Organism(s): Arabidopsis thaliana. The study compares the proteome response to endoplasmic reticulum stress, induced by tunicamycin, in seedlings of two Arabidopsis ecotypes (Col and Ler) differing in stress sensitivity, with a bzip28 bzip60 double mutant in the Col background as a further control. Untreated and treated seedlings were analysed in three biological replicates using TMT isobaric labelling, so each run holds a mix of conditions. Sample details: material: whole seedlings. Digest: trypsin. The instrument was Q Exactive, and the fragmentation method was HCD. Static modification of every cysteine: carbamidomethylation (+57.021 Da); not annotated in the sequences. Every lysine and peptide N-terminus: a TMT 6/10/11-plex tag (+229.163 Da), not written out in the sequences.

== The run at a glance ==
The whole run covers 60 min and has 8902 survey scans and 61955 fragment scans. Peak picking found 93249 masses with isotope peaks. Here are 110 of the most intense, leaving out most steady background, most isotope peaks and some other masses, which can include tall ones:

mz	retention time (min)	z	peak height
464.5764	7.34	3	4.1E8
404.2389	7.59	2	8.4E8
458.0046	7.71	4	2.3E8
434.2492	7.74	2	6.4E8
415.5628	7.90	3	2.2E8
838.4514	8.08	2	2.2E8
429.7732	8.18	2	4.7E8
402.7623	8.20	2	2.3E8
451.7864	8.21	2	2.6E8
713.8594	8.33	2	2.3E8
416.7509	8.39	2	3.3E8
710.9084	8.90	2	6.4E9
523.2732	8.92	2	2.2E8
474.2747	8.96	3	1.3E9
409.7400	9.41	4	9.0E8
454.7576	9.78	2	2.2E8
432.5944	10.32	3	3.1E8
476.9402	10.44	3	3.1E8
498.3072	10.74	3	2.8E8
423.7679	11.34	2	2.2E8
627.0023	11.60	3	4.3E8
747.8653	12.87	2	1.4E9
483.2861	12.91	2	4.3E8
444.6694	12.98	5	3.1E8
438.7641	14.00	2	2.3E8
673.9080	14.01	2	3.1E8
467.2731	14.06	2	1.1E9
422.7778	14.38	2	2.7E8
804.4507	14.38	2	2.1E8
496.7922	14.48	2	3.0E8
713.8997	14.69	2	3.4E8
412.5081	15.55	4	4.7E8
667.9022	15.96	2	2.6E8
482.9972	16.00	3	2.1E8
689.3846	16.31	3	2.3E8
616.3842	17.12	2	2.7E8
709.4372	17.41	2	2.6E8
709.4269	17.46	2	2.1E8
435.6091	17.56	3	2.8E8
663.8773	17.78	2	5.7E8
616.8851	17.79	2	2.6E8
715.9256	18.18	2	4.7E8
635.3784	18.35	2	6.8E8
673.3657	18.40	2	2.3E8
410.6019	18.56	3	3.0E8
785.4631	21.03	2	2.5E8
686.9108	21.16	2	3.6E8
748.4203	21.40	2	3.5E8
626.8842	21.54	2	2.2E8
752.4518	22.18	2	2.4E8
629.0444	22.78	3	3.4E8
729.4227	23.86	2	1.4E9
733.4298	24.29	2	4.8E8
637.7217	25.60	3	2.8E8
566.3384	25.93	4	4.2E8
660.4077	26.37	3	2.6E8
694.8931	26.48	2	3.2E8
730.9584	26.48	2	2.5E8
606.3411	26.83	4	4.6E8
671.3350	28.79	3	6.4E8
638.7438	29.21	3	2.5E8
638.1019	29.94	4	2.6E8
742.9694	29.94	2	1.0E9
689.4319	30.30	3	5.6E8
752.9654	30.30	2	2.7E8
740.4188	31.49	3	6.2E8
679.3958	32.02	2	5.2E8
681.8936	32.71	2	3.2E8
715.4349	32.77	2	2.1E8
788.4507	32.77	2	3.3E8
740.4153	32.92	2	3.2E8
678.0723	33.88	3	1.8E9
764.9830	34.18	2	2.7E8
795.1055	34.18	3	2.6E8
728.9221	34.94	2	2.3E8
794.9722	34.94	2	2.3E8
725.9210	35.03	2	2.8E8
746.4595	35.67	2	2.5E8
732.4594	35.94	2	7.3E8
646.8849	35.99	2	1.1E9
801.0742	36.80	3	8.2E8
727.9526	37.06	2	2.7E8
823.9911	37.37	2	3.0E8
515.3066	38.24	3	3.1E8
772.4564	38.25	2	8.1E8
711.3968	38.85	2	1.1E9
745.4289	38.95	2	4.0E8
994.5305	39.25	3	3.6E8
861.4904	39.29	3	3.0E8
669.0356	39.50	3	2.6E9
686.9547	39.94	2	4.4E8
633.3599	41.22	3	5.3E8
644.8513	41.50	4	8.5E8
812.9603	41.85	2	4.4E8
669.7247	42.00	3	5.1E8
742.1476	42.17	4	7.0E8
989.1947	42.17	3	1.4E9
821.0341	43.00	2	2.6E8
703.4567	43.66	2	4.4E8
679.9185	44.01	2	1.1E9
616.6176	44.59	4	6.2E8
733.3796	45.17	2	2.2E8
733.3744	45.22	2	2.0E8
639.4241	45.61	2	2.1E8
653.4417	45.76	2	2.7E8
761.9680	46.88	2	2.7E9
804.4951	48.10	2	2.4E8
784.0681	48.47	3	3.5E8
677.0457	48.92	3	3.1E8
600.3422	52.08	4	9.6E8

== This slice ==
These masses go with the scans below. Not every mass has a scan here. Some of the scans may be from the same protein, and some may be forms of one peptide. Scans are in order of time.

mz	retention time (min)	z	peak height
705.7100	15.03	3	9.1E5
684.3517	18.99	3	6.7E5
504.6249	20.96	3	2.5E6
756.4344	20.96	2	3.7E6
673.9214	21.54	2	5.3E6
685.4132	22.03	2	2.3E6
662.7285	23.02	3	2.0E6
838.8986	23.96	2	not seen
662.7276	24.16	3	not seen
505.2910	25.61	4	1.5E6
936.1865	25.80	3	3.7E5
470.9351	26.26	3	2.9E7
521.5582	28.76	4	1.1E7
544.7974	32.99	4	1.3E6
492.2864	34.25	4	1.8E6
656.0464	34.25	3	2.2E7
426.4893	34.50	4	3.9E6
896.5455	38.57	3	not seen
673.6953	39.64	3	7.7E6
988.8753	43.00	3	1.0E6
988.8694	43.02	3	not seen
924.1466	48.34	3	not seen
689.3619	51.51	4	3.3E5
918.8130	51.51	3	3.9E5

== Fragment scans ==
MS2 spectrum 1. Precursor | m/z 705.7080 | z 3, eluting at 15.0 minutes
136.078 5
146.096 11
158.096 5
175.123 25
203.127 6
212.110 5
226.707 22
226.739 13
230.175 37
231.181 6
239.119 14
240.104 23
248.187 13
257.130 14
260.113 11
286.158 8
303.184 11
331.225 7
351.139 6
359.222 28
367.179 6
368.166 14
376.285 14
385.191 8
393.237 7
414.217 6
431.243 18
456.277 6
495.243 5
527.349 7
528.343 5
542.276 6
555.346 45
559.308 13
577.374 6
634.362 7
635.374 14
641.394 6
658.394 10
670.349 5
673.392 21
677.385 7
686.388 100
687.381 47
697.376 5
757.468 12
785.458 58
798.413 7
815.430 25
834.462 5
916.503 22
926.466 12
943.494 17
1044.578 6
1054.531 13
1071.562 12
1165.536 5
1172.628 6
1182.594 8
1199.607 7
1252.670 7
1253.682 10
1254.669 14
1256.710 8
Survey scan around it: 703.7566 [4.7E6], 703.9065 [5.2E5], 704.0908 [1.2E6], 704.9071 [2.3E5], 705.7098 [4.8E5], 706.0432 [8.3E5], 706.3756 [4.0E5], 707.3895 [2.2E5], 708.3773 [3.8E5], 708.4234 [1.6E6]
Hits: {"EPVMVMQQQQQQQQR": "99%"}
Source protein: hypothetical protein (At5g12120, A0A178U7T2)
Labelled peaks: {"158.096": "y1-NH3", "175.123": "y1", "230.175": "cleaved tag", "231.181": "cleaved tag iso1", "257.130": "int QQ", "260.113": "int MQ", "286.158": "y2-NH3", "303.184": "y2", "331.225": "a1", "359.222": "b1", "385.191": "int QQQ", "414.217": "y3-NH3", "431.243": "y3", "456.277": "b2", "527.349": "a3", "542.276": "y4-NH3", "555.346": "b3", "559.308": "y4", "658.394": "a4", "670.349": "y5-NH3", "686.388": "b4", "687.381": "b4 iso1", "757.468": "a5", "785.458": "b5", "798.413": "y6-NH3", "815.430": "y6", "916.503": "b6", "926.466": "y7-NH3", "943.494": "y7", "1044.578": "b7", "1054.531": "y8-NH3", "1071.562": "y8", "1172.628": "b8", "1182.594": "y9-NH3", "1199.607": "y9"}

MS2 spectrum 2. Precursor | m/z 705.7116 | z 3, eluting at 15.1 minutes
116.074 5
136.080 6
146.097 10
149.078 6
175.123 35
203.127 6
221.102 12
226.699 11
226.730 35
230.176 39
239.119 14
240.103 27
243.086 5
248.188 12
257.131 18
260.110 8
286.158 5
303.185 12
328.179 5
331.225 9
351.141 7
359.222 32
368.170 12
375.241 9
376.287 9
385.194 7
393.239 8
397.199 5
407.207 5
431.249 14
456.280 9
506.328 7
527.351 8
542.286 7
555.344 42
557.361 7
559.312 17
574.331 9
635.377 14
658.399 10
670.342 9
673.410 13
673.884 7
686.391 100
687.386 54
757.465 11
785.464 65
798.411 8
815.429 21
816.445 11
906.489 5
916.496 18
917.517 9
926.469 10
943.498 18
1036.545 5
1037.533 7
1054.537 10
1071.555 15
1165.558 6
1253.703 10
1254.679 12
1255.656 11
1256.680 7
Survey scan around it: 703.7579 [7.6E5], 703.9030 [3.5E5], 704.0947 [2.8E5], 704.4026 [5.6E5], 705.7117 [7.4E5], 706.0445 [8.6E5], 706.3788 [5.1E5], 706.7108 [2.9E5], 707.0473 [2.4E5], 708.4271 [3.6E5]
Same precursor as scan 1 and at about the same time. Recurring here: that scan's b6, y1, y2, y3, y4, y6, y7 and y8.
Hits: {"EPVMVMQQQQQQQQR": "90%"}
Source protein: hypothetical protein (At5g12120, A0A178U7T2)
Labelled peaks: {"175.123": "y1", "230.176": "cleaved tag", "257.131": "int QQ", "260.110": "int MQ", "286.158": "y2-NH3", "303.185": "y2", "328.179": "int PVM", "331.225": "a1", "359.222": "b1", "385.194": "int QQQ", "431.249": "y3", "456.280": "b2", "527.351": "a3", "542.286": "y4-NH3", "555.344": "b3", "559.312": "y4", "658.399": "a4", "670.342": "y5-NH3", "686.391": "b4", "687.386": "b4 iso1", "757.465": "a5", "785.464": "b5", "798.411": "y6-NH3", "815.429": "y6", "816.445": "y6 iso1", "916.496": "b6", "926.469": "y7-NH3", "943.498": "y7", "1054.537": "y8-NH3", "1071.555": "y8"}

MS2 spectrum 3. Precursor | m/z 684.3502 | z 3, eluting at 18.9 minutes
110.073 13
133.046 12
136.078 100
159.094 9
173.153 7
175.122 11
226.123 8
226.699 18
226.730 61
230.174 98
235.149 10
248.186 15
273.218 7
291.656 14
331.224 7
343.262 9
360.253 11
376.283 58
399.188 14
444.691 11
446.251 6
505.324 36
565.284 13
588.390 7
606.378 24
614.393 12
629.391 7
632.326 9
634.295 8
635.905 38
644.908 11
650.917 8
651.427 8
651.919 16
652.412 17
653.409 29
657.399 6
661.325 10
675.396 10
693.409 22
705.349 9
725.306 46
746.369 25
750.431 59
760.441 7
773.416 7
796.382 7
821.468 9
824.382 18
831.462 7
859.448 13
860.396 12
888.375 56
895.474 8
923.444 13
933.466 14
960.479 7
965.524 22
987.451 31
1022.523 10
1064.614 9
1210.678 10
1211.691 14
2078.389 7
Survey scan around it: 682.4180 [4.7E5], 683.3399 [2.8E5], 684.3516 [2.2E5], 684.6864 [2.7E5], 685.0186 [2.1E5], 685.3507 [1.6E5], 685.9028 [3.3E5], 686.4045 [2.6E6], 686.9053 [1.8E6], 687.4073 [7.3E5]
Hits: {"M[Oxidation]MGCYVVGSAGSTEK": "60%", "MM[Oxidation]GCYVVGSAGSTEK": "40%"}
Source protein: 2-alkenal reductase [NAD(P)(+)] (F2K13_150, Q9LFK2)
Labelled peaks (best match): {"133.046": "imm(C(cam))", "136.078": "imm(Y)", "230.174": "cleaved tag", "376.283": "y1", "446.251": "y7-NH3++", "505.324": "y2", "565.284": "b3", "606.378": "y3", "675.396": "y4-H2O", "693.409": "y4", "725.306": "b4", "750.431": "y5", "821.468": "y6", "824.382": "b5-CH4SO", "888.375": "b5", "923.444": "b6-CH4SO", "965.524": "y8", "987.451": "b6", "1022.523": "b7-CH4SO", "1064.614": "y9"}

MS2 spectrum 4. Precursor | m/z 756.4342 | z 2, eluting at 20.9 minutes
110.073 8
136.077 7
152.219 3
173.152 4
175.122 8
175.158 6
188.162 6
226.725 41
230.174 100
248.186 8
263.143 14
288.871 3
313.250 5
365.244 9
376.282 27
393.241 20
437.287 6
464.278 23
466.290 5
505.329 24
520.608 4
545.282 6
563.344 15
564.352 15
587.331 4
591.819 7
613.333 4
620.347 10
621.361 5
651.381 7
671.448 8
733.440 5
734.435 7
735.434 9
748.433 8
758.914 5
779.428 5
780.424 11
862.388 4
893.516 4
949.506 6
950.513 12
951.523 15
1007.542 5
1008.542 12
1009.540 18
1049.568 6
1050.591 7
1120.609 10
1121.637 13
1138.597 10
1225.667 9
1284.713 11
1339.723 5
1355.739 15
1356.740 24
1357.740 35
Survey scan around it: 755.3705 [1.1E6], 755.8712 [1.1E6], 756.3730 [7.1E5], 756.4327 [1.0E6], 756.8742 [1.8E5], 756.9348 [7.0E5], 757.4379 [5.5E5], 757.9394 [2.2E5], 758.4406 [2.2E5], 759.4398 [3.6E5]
Hits: {"YAVSELDEK": "99%"}
Source protein: Delta(24)-sterol reductase (DIM, Q39085)
Labelled peaks: {"136.077": "imm(Y)", "230.174": "cleaved tag", "365.244": "a1", "376.282": "y1", "393.241": "b1", "464.278": "b2", "505.329": "y2", "563.344": "b3", "620.347": "y3", "621.361": "y3 iso1", "733.440": "y4", "779.428": "b5", "949.506": "y6", "1007.542": "b7"}

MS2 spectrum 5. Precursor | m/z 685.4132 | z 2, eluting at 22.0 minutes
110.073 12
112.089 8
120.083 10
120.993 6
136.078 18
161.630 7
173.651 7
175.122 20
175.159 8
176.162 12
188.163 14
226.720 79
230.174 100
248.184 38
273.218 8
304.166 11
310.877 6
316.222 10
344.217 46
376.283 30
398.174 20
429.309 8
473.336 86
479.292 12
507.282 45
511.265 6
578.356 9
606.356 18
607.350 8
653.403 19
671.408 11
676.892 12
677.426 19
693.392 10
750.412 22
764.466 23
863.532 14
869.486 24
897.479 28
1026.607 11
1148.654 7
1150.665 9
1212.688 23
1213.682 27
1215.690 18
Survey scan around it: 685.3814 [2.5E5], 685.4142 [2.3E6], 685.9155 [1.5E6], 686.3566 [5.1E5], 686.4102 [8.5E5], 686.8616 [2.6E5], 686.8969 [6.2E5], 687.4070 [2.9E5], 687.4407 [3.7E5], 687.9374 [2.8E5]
Hits: {"NYVSGFPK": "99%"}
Source protein: 2-alkenal reductase [NAD(P)(+)] (F2K13_150, Q9LFK2)
Labelled peaks: {"120.083": "imm(F)", "136.078": "imm(Y)", "230.174": "cleaved tag", "316.222": "a1", "344.217": "b1", "376.283": "y1", "473.336": "y2", "479.292": "a2", "507.282": "b2", "578.356": "a3", "606.356": "b3", "607.350": "b3 iso1", "676.892": "parent-NH3++", "677.426": "y4", "693.392": "b4", "750.412": "b5", "764.466": "y5", "863.532": "y6", "869.486": "a6", "897.479": "b6", "1026.607": "y7"}

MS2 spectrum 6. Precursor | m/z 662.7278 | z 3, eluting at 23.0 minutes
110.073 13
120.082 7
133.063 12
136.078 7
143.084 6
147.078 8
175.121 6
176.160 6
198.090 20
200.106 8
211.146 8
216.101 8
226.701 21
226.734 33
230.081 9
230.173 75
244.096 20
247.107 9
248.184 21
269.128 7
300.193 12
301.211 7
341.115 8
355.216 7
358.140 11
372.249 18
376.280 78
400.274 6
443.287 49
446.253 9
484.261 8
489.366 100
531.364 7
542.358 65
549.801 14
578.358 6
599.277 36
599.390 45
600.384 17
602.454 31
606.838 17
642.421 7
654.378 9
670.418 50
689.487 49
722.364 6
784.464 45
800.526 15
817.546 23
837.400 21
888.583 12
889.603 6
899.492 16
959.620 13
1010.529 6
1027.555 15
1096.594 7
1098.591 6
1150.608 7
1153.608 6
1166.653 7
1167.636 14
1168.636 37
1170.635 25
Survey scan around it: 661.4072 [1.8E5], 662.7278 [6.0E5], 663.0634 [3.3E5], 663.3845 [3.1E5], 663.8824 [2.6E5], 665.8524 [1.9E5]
Hits: {"AAAVGANN[Deamidated]QAAQSILK": "95%"}
Source protein: Proteasome subunit alpha type-4-A (PAC1, O81148) (or a close relative)
Labelled peaks: {"143.084": "int AA", "198.090": "int QS-H2O", "200.106": "int QA", "216.101": "int QS", "230.081": "int NN[Deamidated]", "230.173": "cleaved tag", "244.096": "int N[Deamidated]Q", "301.211": "b1", "358.140": "int NN[Deamidated]Q", "372.249": "b2", "376.280": "y1", "400.274": "y5-H2O++", "443.287": "b3", "489.366": "y2", "542.358": "b4", "602.454": "y3", "642.421": "a6", "670.418": "b6", "689.487": "y4", "784.464": "b7", "800.526": "y5-NH3", "817.546": "y5", "888.583": "y6", "899.492": "b8", "959.620": "y7", "1010.529": "b9-NH3", "1027.555": "b9", "1098.591": "b10"}

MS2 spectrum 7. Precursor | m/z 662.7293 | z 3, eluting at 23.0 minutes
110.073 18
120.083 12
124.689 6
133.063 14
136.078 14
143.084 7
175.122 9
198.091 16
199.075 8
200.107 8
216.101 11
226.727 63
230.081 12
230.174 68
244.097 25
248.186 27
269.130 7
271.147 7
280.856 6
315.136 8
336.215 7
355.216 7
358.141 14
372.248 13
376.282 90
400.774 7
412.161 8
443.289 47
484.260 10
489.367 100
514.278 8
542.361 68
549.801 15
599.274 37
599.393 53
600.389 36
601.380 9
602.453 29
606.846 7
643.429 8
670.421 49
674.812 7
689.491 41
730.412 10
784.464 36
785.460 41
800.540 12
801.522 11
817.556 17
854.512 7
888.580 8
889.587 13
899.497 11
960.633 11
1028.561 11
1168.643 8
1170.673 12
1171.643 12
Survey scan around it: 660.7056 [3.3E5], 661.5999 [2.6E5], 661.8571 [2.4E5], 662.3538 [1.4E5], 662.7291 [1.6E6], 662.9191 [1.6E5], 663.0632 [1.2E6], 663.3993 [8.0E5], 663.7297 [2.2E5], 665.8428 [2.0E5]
Hits: {"AAAVGANN[Deamidated]QAAQSILK": "45%", "AAAVGAN[Deamidated]NQAAQSILK": "40%", "other": "15%"}
Source protein: Proteasome subunit alpha type-4-A (PAC1, O81148) (or a close relative)
Labelled peaks (best match): {"143.084": "int AA", "198.091": "int QS-H2O", "200.107": "int QA", "216.101": "int QS", "230.081": "int NN[Deamidated]", "230.174": "cleaved tag", "244.097": "int N[Deamidated]Q", "271.147": "int QAA", "315.136": "int N[Deamidated]QA", "358.141": "int NN[Deamidated]Q", "372.248": "b2", "376.282": "y1", "443.289": "b3", "489.367": "y2", "542.361": "b4", "599.393": "b5", "600.389": "b5 iso1", "602.453": "y3", "670.421": "b6", "689.491": "y4", "784.464": "b7", "817.556": "y5", "888.580": "y6", "899.497": "b8"}

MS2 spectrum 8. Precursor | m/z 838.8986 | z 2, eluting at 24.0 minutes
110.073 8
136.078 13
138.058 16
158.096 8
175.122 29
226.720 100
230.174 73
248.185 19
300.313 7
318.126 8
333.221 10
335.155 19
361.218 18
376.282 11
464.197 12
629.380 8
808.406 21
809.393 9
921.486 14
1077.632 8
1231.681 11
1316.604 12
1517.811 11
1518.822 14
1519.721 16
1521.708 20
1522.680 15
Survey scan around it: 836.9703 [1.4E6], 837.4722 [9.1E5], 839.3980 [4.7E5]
Hits: {"MFNGELYEECR": "99%"}
Source protein: Delta(24)-sterol reductase (DIM, Q39085)
Labelled peaks: {"136.078": "imm(Y)", "158.096": "y1-NH3", "175.122": "y1", "230.174": "cleaved tag", "318.126": "y2-NH3", "333.221": "a1", "335.155": "y2", "361.218": "b1", "464.197": "y3", "808.406": "b5", "921.486": "b6", "1316.604": "y10"}

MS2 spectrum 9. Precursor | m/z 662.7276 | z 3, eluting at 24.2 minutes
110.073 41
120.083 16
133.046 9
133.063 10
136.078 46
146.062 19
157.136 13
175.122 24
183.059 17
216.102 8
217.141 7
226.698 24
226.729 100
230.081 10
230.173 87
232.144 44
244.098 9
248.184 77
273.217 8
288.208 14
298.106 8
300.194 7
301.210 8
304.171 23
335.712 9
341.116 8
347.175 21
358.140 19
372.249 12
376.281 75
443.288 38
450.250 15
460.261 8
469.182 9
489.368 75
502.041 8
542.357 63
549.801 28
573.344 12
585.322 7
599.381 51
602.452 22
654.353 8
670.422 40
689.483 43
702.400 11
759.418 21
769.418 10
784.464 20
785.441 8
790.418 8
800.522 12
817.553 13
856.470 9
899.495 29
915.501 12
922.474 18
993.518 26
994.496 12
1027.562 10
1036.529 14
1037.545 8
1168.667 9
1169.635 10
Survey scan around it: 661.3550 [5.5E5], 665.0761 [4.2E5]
The same precursor as scan 6. Recurring here: scan 6's b7, b8, b9, y1, y2, y3, y4 and y5.
Hits: {"AAAVGANN[Deamidated]QAAQSILK": "90%", "AAAVGAN[Deamidated]NQAAQSILK": "10%"}
Source protein: Proteasome subunit alpha type-4-A (PAC1, O81148) (or a close relative)
Labelled peaks (best match): {"230.173": "cleaved tag", "273.217": "a1", "301.210": "b1", "358.140": "int NN[Deamidated]Q", "372.249": "b2", "376.281": "y1", "443.288": "b3", "489.368": "y2", "542.357": "b4", "599.381": "b5", "602.452": "y3", "670.422": "b6", "689.483": "y4", "784.464": "b7", "800.522": "y5-NH3", "817.553": "y5", "899.495": "b8", "1027.562": "b9", "1169.635": "b11"}

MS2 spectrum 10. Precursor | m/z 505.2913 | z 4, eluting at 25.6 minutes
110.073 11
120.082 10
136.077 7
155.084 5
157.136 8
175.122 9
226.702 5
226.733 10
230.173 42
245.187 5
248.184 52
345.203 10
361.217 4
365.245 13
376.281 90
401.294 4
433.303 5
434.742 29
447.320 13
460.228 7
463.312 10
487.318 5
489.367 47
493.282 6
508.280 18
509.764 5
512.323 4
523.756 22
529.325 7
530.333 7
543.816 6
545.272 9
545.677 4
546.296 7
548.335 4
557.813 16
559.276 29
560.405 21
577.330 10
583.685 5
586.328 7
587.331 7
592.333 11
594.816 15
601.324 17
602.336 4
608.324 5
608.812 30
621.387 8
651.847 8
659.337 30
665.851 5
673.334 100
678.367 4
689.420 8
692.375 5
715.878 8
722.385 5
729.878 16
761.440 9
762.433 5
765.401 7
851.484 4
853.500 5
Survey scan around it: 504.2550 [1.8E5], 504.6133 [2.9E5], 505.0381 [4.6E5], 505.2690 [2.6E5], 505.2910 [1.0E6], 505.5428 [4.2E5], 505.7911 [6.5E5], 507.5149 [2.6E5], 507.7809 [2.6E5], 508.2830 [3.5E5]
Hits: {"DDATREEAVELALK": "95%"}
Source protein: Proteasome subunit alpha type-4-A (PAC1, O81148)
Labelled peaks: {"230.173": "cleaved tag", "245.187": "y2++", "345.203": "b1", "376.281": "y1", "460.228": "b2", "489.367": "y2", "523.756": "b7++", "559.276": "b8++", "560.405": "y3", "608.812": "b9++", "673.334": "b10++", "729.878": "b11++", "765.401": "b12++"}

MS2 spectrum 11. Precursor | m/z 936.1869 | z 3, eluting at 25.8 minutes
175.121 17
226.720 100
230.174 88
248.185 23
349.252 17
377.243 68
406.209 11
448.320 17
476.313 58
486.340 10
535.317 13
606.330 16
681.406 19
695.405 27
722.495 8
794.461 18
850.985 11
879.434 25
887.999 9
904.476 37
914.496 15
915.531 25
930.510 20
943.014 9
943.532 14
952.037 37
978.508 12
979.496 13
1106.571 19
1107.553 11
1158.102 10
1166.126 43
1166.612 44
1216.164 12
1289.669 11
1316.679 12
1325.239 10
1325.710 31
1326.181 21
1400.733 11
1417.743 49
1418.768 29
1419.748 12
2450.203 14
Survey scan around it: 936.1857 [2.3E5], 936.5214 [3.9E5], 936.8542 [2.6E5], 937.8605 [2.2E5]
Hits: {"FVPSEDQKPTIQVGSETVSGSR": "99%"}
Source protein: Uncharacterized protein F24B22.250 (F24B22.250, Q9M377)
Labelled peaks: {"175.121": "y1", "230.174": "cleaved tag", "349.252": "a1", "377.243": "b1", "406.209": "y4", "448.320": "a2", "476.313": "b2", "606.330": "y6", "695.405": "b8++", "794.461": "b10++", "850.985": "b11++", "879.434": "y9", "887.999": "y15++", "904.476": "b6", "914.496": "int PSEDQK", "930.510": "parent-NH3+++", "943.014": "y16-H2O++", "943.532": "y16-NH3++", "952.037": "y16++", "978.508": "y10", "979.496": "y10 iso1", "1106.571": "y11", "1166.126": "y20++", "1166.612": "y20++ iso1", "1316.679": "b21++", "1400.733": "y14-NH3", "1417.743": "y14", "1418.768": "y14 iso1", "1419.748": "y14 iso2"}

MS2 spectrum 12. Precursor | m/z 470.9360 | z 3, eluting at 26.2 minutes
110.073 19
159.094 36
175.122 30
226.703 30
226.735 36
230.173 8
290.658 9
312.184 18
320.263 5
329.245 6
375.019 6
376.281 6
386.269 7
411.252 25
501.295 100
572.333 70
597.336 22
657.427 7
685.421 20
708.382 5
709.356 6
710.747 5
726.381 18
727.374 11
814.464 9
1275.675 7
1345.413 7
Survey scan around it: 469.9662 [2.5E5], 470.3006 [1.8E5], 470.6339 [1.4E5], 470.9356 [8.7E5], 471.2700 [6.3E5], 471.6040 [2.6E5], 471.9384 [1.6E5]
Hits: {"VGDALEWVHR": "99%"}
Source protein: Delta(24)-sterol reductase (DIM, Q39085)
Labelled peaks: {"110.073": "imm(H)", "159.094": "imm(W)", "175.122": "y1", "230.173": "cleaved tag", "290.658": "y4-NH3++", "312.184": "y2", "329.245": "b1", "386.269": "b2", "411.252": "y3", "501.295": "b3", "572.333": "b4", "597.336": "y4", "657.427": "a5", "685.421": "b5", "709.356": "y5-NH3", "726.381": "y5", "727.374": "y5 iso1", "814.464": "b6"}

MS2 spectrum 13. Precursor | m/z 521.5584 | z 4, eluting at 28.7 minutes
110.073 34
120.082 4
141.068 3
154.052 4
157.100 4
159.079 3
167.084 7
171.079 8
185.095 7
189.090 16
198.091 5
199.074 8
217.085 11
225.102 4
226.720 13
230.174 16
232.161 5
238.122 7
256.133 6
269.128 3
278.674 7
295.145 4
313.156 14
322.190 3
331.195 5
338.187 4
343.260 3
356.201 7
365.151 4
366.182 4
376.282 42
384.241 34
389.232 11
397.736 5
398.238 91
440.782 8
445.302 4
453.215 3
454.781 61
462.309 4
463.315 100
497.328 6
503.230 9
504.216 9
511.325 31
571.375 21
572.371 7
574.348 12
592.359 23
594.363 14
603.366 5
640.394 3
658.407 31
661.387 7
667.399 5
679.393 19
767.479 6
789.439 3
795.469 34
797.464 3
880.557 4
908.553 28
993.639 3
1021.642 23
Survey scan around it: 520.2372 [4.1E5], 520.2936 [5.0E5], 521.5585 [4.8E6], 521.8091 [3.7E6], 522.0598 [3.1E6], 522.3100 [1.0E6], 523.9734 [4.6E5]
Hits: {"LLDSHLIPSAGASESK": "99%"}
Source protein: 14-3-3-like protein G-BOX factor 14 lambda (GRF6, P48349)
Labelled peaks: {"110.073": "imm(H)", "141.068": "int SA-H2O", "157.100": "int PS-CO", "159.079": "int SA", "167.084": "int PS-H2O", "185.095": "int PS", "189.090": "int SE-CO", "199.074": "int SE-H2O", "217.085": "int SE", "225.102": "int SH", "230.174": "cleaved tag", "232.161": "y2++", "238.122": "int PSA-H2O", "256.133": "int PSA", "313.156": "int PSAG", "331.195": "y4-H2O++", "338.187": "int SHL", "343.260": "b1", "376.282": "y1", "389.232": "b5-H2O++", "398.238": "b5++", "445.302": "y2-H2O", "453.215": "int LDSH", "454.781": "b6++", "463.315": "y2", "511.325": "b7++", "571.375": "b3", "572.371": "b3 iso1", "574.348": "y3-H2O", "592.359": "y3", "594.363": "b9-H2O++", "603.366": "b9++", "640.394": "b4-H2O", "658.407": "b4", "661.387": "y4-H2O", "667.399": "b11++", "679.393": "y4", "767.479": "a5", "789.439": "y6-H2O", "795.469": "b5", "880.557": "a6", "908.553": "b6", "993.639": "a7", "1021.642": "b7"}

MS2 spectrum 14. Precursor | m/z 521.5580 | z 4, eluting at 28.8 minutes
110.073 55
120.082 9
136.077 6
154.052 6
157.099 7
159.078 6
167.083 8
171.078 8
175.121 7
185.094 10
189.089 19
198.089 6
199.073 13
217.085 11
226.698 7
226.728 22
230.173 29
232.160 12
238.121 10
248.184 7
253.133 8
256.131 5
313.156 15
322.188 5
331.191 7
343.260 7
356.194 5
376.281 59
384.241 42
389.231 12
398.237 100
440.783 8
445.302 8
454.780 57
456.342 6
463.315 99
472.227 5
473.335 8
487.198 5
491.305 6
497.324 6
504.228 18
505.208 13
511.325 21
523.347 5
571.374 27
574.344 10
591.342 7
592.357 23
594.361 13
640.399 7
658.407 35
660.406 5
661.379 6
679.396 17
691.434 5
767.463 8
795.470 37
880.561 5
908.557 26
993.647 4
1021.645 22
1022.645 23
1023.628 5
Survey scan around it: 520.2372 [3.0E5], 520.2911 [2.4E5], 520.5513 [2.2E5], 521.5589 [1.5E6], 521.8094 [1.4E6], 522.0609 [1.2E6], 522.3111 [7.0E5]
Same precursor as scan 13 and at about the same time. Recurring here: that scan's b6++, b7, b7++, y1, y2, y2++, y3 and y4.
Hits: {"LLDSHLIPSAGASESK": "99%"}
Source protein: 14-3-3-like protein G-BOX factor 14 lambda (GRF6, P48349)
Labelled peaks: {"110.073": "imm(H)", "157.099": "int PS-CO", "159.078": "int SA", "167.083": "int PS-H2O", "185.094": "int PS", "189.089": "int SE-CO", "199.073": "int SE-H2O", "217.085": "int SE", "230.173": "cleaved tag", "232.160": "y2++", "238.121": "int PSA-H2O", "256.131": "int PSA", "313.156": "int PSAG", "331.191": "y4-H2O++", "343.260": "b1", "376.281": "y1", "389.231": "b5-H2O++", "398.237": "b5++", "445.302": "y2-H2O", "454.780": "b6++", "456.342": "b2", "463.315": "y2", "511.325": "b7++", "571.374": "b3", "574.344": "y3-H2O", "592.357": "y3", "594.361": "b9-H2O++", "640.399": "b4-H2O", "658.407": "b4", "661.379": "y4-H2O", "679.396": "y4", "767.463": "a5", "795.470": "b5", "880.561": "a6", "908.557": "b6", "993.647": "a7", "1021.645": "b7", "1022.645": "b7 iso1"}

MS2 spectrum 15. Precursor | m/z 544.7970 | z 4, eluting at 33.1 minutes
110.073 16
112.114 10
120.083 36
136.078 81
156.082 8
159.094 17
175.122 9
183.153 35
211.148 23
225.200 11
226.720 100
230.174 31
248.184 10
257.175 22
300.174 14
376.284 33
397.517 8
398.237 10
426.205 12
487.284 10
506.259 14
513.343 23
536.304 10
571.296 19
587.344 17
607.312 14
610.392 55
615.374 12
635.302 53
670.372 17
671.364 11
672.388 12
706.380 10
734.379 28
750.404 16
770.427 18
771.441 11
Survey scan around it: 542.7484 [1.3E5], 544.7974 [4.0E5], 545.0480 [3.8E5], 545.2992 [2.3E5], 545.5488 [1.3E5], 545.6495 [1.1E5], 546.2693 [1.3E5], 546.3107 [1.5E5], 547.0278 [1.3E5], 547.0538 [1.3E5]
Hits: {"EM[Oxidation]EVYPIWLCPHK": "99%"}
Source protein: Delta(24)-sterol reductase (DIM, Q39085)
Labelled peaks: {"110.073": "imm(H)", "136.078": "imm(Y)", "159.094": "imm(W)", "183.153": "int PI-CO", "211.148": "int PI", "230.174": "cleaved tag", "257.175": "y2++", "300.174": "int IW", "376.284": "y1", "506.259": "b2", "513.343": "y2", "571.296": "b3-CH4SO", "607.312": "a3", "610.392": "y3", "635.302": "b3", "670.372": "b4-CH4SO", "706.380": "a4", "734.379": "b4", "770.427": "y4", "771.441": "y10++"}

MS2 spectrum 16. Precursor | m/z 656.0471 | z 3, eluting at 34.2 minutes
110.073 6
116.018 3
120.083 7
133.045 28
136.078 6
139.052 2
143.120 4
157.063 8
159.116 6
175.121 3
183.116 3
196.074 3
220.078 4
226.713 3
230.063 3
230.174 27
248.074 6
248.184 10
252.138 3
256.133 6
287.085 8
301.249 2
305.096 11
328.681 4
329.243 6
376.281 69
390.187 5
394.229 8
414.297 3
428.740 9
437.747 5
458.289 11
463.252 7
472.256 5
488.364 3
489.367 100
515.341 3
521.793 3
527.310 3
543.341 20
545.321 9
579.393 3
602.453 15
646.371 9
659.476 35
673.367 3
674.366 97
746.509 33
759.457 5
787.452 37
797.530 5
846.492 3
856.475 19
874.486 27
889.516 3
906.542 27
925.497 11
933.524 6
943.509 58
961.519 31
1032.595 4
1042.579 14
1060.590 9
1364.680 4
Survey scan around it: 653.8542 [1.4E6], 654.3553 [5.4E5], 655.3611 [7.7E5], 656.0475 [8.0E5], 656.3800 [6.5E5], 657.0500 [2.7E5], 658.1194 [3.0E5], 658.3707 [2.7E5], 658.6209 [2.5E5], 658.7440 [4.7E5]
Hits: {"VESELSSVCSGILK": "99%"}
Source protein: 14-3-3-like protein G-BOX factor 14 lambda (GRF6, P48349)
Labelled peaks: {"133.045": "imm(C(cam))", "220.078": "int CS-CO", "230.063": "int CS-H2O", "230.174": "cleaved tag", "248.074": "int CS", "287.085": "int CSG-H2O", "301.249": "a1", "305.096": "int CSG", "329.243": "b1", "376.281": "y1", "458.289": "b2", "489.367": "y2", "527.310": "b3-H2O", "545.321": "b3", "602.453": "y3", "646.371": "a4", "659.476": "y4", "674.366": "b4", "746.509": "y5", "759.457": "a5", "787.452": "b5", "846.492": "a6", "856.475": "b6-H2O", "874.486": "b6", "889.516": "y6-NH3", "906.542": "y6", "933.524": "a7", "943.509": "b7-H2O", "961.519": "b7", "1032.595": "a8", "1042.579": "b8-H2O", "1060.590": "b8", "1364.680": "b11"}

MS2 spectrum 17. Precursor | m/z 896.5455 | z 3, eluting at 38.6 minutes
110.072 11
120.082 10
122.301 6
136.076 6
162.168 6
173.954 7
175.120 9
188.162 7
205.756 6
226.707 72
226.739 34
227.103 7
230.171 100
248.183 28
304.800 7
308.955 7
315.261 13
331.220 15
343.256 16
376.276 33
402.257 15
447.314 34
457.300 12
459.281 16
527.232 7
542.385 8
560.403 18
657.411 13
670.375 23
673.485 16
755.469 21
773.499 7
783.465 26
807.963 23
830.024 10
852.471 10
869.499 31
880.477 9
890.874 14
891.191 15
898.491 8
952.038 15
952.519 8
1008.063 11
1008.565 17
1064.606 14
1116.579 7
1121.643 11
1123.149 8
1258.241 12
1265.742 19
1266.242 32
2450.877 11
Hits: {"LNLSENELKDEGTILIAK": "99%"}
Source protein: RAN GTPase-activating protein 1 (RANGAP1, Q9LE82)
Labelled peaks: {"230.171": "cleaved tag", "315.261": "a1", "343.256": "b1", "376.276": "y1", "447.314": "y2", "457.300": "b2", "542.385": "a3", "560.403": "y3", "657.411": "b4", "673.485": "y4", "773.499": "y10++", "807.963": "b10++", "830.024": "y11++", "890.874": "parent-NH3+++", "1008.063": "b14++", "1008.565": "b14++ iso1", "1064.606": "b15++"}

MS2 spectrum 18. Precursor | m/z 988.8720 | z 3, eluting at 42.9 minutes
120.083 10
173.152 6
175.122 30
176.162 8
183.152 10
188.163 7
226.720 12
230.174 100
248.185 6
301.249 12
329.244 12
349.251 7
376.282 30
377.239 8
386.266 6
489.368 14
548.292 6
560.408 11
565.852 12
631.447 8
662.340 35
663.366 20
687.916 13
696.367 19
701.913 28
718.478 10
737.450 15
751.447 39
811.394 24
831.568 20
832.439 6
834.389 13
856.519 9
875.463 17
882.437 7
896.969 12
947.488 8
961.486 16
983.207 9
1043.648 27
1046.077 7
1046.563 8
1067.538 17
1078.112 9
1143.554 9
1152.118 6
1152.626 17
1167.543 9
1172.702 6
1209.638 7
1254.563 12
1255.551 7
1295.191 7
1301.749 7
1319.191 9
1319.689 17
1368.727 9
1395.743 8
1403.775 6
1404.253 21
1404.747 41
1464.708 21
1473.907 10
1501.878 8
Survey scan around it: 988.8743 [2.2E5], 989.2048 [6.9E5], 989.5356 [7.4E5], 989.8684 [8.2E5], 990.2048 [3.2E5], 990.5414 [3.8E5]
Hits: {"FGFDDAFNYKEEPDLSAALK": "99%"}
Source protein: 2-alkenal reductase [NAD(P)(+)] (F2K13_150, Q9LFK2)
Labelled peaks: {"120.083": "imm(F)", "230.174": "cleaved tag", "349.251": "a1", "376.282": "y1", "377.239": "b1", "489.368": "y2", "560.408": "y3", "631.447": "y4", "696.367": "b4", "718.478": "y5", "811.394": "b5", "831.568": "y6", "832.439": "b10++", "882.437": "b6", "896.969": "b11++", "961.486": "b12++", "983.207": "parent-NH3+++", "1043.648": "y8", "1067.538": "b14++", "1143.554": "b8", "1172.702": "y9", "1295.191": "b19++", "1301.749": "y10"}

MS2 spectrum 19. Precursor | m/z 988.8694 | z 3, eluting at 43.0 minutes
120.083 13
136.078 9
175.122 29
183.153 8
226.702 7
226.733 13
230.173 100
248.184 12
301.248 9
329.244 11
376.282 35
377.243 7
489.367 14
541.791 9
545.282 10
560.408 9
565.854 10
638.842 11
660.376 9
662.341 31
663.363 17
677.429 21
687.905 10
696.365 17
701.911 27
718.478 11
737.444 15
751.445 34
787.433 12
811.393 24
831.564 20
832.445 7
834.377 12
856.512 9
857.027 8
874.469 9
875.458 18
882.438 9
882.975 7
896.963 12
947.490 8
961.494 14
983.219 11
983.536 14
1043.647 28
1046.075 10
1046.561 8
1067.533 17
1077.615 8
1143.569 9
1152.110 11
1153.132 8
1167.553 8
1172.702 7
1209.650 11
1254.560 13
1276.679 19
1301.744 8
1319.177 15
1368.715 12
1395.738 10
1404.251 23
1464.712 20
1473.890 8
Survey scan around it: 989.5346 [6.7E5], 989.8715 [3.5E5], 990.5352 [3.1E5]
The same precursor as scan 18 and at about the same time. Shared peaks include scan 18's y1, y2, y3, y5, y6, y8, y9 and y10.
Hits: {"FGFDDAFNYKEEPDLSAALK": "99%"}
Source protein: 2-alkenal reductase [NAD(P)(+)] (F2K13_150, Q9LFK2)
Labelled peaks: {"120.083": "imm(F)", "136.078": "imm(Y)", "230.173": "cleaved tag", "376.282": "y1", "377.243": "b1", "489.367": "y2", "560.408": "y3", "696.365": "b4", "718.478": "y5", "811.393": "b5", "831.564": "y6", "832.445": "b10++", "882.438": "b6", "896.963": "b11++", "961.494": "b12++", "983.219": "parent-NH3+++", "1043.647": "y8", "1067.533": "b14++", "1077.615": "y15++", "1143.569": "b8", "1172.702": "y9", "1301.744": "y10"}

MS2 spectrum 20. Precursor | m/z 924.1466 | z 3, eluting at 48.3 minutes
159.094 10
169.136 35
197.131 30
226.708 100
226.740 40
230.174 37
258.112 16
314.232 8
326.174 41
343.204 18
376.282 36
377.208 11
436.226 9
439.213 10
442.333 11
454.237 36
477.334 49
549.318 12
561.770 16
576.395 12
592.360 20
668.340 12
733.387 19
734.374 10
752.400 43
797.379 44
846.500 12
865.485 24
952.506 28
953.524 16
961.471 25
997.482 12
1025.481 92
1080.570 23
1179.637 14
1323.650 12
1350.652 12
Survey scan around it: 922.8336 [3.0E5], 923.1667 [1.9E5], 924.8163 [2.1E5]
Hits: {"M[Oxidation]YQEPMPVEQLVQSLCDTK": "99%"}
Source protein: Proteasome subunit alpha type-4-A (PAC1, O81148)
Labelled peaks: {"169.136": "int PV-CO", "197.131": "int PV", "230.174": "cleaved tag", "258.112": "int QE", "326.174": "int PVE", "376.282": "y1", "377.208": "b1", "454.237": "int PVEQ", "477.334": "y2", "592.360": "y3", "668.340": "b3", "733.387": "b4-CH4SO", "734.374": "y4-H2O", "752.400": "y4", "797.379": "b4", "865.485": "y5", "952.506": "y6", "953.524": "y6 iso1", "961.471": "b6-CH4SO", "997.482": "a6", "1025.481": "b6", "1080.570": "y7", "1179.637": "y8", "1350.652": "b9"}

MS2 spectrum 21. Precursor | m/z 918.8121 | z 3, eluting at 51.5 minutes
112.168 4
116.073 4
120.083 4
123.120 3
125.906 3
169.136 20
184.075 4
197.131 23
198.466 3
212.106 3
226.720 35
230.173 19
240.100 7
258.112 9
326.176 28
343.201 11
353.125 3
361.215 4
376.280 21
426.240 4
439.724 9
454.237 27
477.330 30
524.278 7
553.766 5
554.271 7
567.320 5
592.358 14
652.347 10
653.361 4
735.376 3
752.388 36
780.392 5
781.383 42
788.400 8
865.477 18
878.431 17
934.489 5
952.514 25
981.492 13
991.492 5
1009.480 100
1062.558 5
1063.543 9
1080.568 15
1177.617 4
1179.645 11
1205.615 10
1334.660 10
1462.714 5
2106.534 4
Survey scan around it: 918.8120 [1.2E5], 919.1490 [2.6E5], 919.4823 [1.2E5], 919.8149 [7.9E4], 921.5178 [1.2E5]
Compared with scan 20, this peptide measures about 16.00 Da lighter. Shared peaks include that scan's y1, y2, y3, y4, y5, y6, y7 and y8. Shifted by that mass: that scan's b1 to 361.215, b3 to 652.347, b4 to 781.383, b6 to 1009.480, b9 to 1334.660.
Hits: {"MYQEPMPVEQLVQSLCDTK": "99%"}
Source protein: Proteasome subunit alpha type-4-A (PAC1, O81148)
Labelled peaks: {"169.136": "int PV-CO", "197.131": "int PV", "230.173": "cleaved tag", "240.100": "int QE-H2O", "258.112": "int QE", "326.176": "int PVE", "361.215": "b1", "376.280": "y1", "454.237": "int PVEQ", "477.330": "y2", "524.278": "b2", "554.271": "int PMPVE", "567.320": "int PVEQL", "592.358": "y3", "652.347": "b3", "653.361": "b3 iso1", "735.376": "y4-NH3", "752.388": "y4", "781.383": "b4", "865.477": "y5", "878.431": "b5", "934.489": "y6-H2O", "952.514": "y6", "981.492": "a6", "991.492": "b6-H2O", "1009.480": "b6", "1062.558": "y7-H2O", "1063.543": "y7-NH3", "1080.568": "y7", "1177.617": "a8", "1179.645": "y8", "1205.615": "b8", "1334.660": "b9", "1462.714": "b10"}

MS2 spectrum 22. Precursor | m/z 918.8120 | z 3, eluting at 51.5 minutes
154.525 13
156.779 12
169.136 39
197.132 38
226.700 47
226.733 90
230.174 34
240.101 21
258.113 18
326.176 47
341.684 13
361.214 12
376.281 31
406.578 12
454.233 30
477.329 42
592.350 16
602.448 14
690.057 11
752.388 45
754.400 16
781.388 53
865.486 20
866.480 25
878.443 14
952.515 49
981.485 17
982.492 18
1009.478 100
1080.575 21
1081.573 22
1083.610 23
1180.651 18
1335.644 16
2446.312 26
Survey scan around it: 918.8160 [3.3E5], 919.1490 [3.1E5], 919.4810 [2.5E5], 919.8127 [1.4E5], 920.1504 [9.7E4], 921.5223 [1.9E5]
Same precursor as scan 21 and at about the same time. Recurring here: that scan's b6, y1, y2, y3, y4, y5, y6 and y7.
Hits: {"MYQEPMPVEQLVQSLCDTK": "99%"}
Source protein: Proteasome subunit alpha type-4-A (PAC1, O81148)
Labelled peaks: {"230.174": "cleaved tag", "326.176": "int PVE", "361.214": "b1", "376.281": "y1", "454.233": "int PVEQ", "477.329": "y2", "592.350": "y3", "752.388": "y4", "781.388": "b4", "865.486": "y5", "878.443": "b5", "952.515": "y6", "981.485": "a6", "982.492": "a6 iso1", "1009.478": "b6", "1080.575": "y7", "1081.573": "y7 iso1"}

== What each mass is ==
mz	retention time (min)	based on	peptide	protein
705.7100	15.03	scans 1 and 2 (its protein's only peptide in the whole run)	EPVMVMQQQQQQQQR	hypothetical protein (A0A178U7T2) (rests on one peptide)
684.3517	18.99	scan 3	M[Oxidation]MGCYVVGSAGSTEK (site uncertain)	2-alkenal reductase [NAD(P)(+)] (Q9LFK2)
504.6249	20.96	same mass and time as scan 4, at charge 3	YAVSELDEK	DIM
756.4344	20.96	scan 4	YAVSELDEK	DIM
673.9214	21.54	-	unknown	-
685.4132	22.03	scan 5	NYVSGFPK	2-alkenal reductase [NAD(P)(+)] (Q9LFK2)
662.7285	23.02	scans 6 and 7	AAAVGANN[Deamidated]QAAQSILK	PAC1 (or a close relative)
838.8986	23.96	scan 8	MFNGELYEECR	DIM
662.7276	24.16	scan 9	AAAVGANN[Deamidated]QAAQSILK (site uncertain)	PAC1 (or a close relative)
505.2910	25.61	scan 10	DDATREEAVELALK	PAC1
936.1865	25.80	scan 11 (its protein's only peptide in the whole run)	FVPSEDQKPTIQVGSETVSGSR	F24B22.250 (rests on one peptide)
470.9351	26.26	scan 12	VGDALEWVHR	DIM
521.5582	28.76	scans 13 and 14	LLDSHLIPSAGASESK	GRF6
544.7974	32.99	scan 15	EM[Oxidation]EVYPIWLCPHK	DIM
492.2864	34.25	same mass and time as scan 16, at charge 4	VESELSSVCSGILK	GRF6
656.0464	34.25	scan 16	VESELSSVCSGILK	GRF6
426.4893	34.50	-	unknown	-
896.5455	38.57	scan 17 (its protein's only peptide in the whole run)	LNLSENELKDEGTILIAK	RANGAP1 (rests on one peptide)
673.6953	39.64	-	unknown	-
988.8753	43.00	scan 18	FGFDDAFNYKEEPDLSAALK	2-alkenal reductase [NAD(P)(+)] (Q9LFK2)
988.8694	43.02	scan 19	FGFDDAFNYKEEPDLSAALK	2-alkenal reductase [NAD(P)(+)] (Q9LFK2)
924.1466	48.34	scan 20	M[Oxidation]YQEPMPVEQLVQSLCDTK	PAC1
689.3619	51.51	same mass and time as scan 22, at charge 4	MYQEPMPVEQLVQSLCDTK	PAC1
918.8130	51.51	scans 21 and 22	MYQEPMPVEQLVQSLCDTK	PAC1

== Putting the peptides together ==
- Scans 3, 5, 18 and 19: 3 peptides of 2-alkenal reductase [NAD(P)(+)] (F2K13_150, Q9LFK2). These scans cover residues 12-19, 178-192 and 200-219 of its 358 residues.
- Scans 4, 8, 12 and 15: 4 peptides of Delta(24)-sterol reductase (DIM, Q39085). These scans cover residues 402-424, 496-504 and 509-519 of its 561 residues.
- Scans 6, 7, 9, 10, 20, 21 and 22: 3 peptides of Proteasome subunit alpha type-4-A (PAC1, O81148). These scans cover residues 100-118, 161-176 and 181-194 of its 250 residues. 1 of the peptides could also come from a close relative.
- Scans 13, 14 and 16: 2 peptides of 14-3-3-like protein G-BOX factor 14 lambda (GRF6, P48349). These scans cover residues 95-124 of its 248 residues.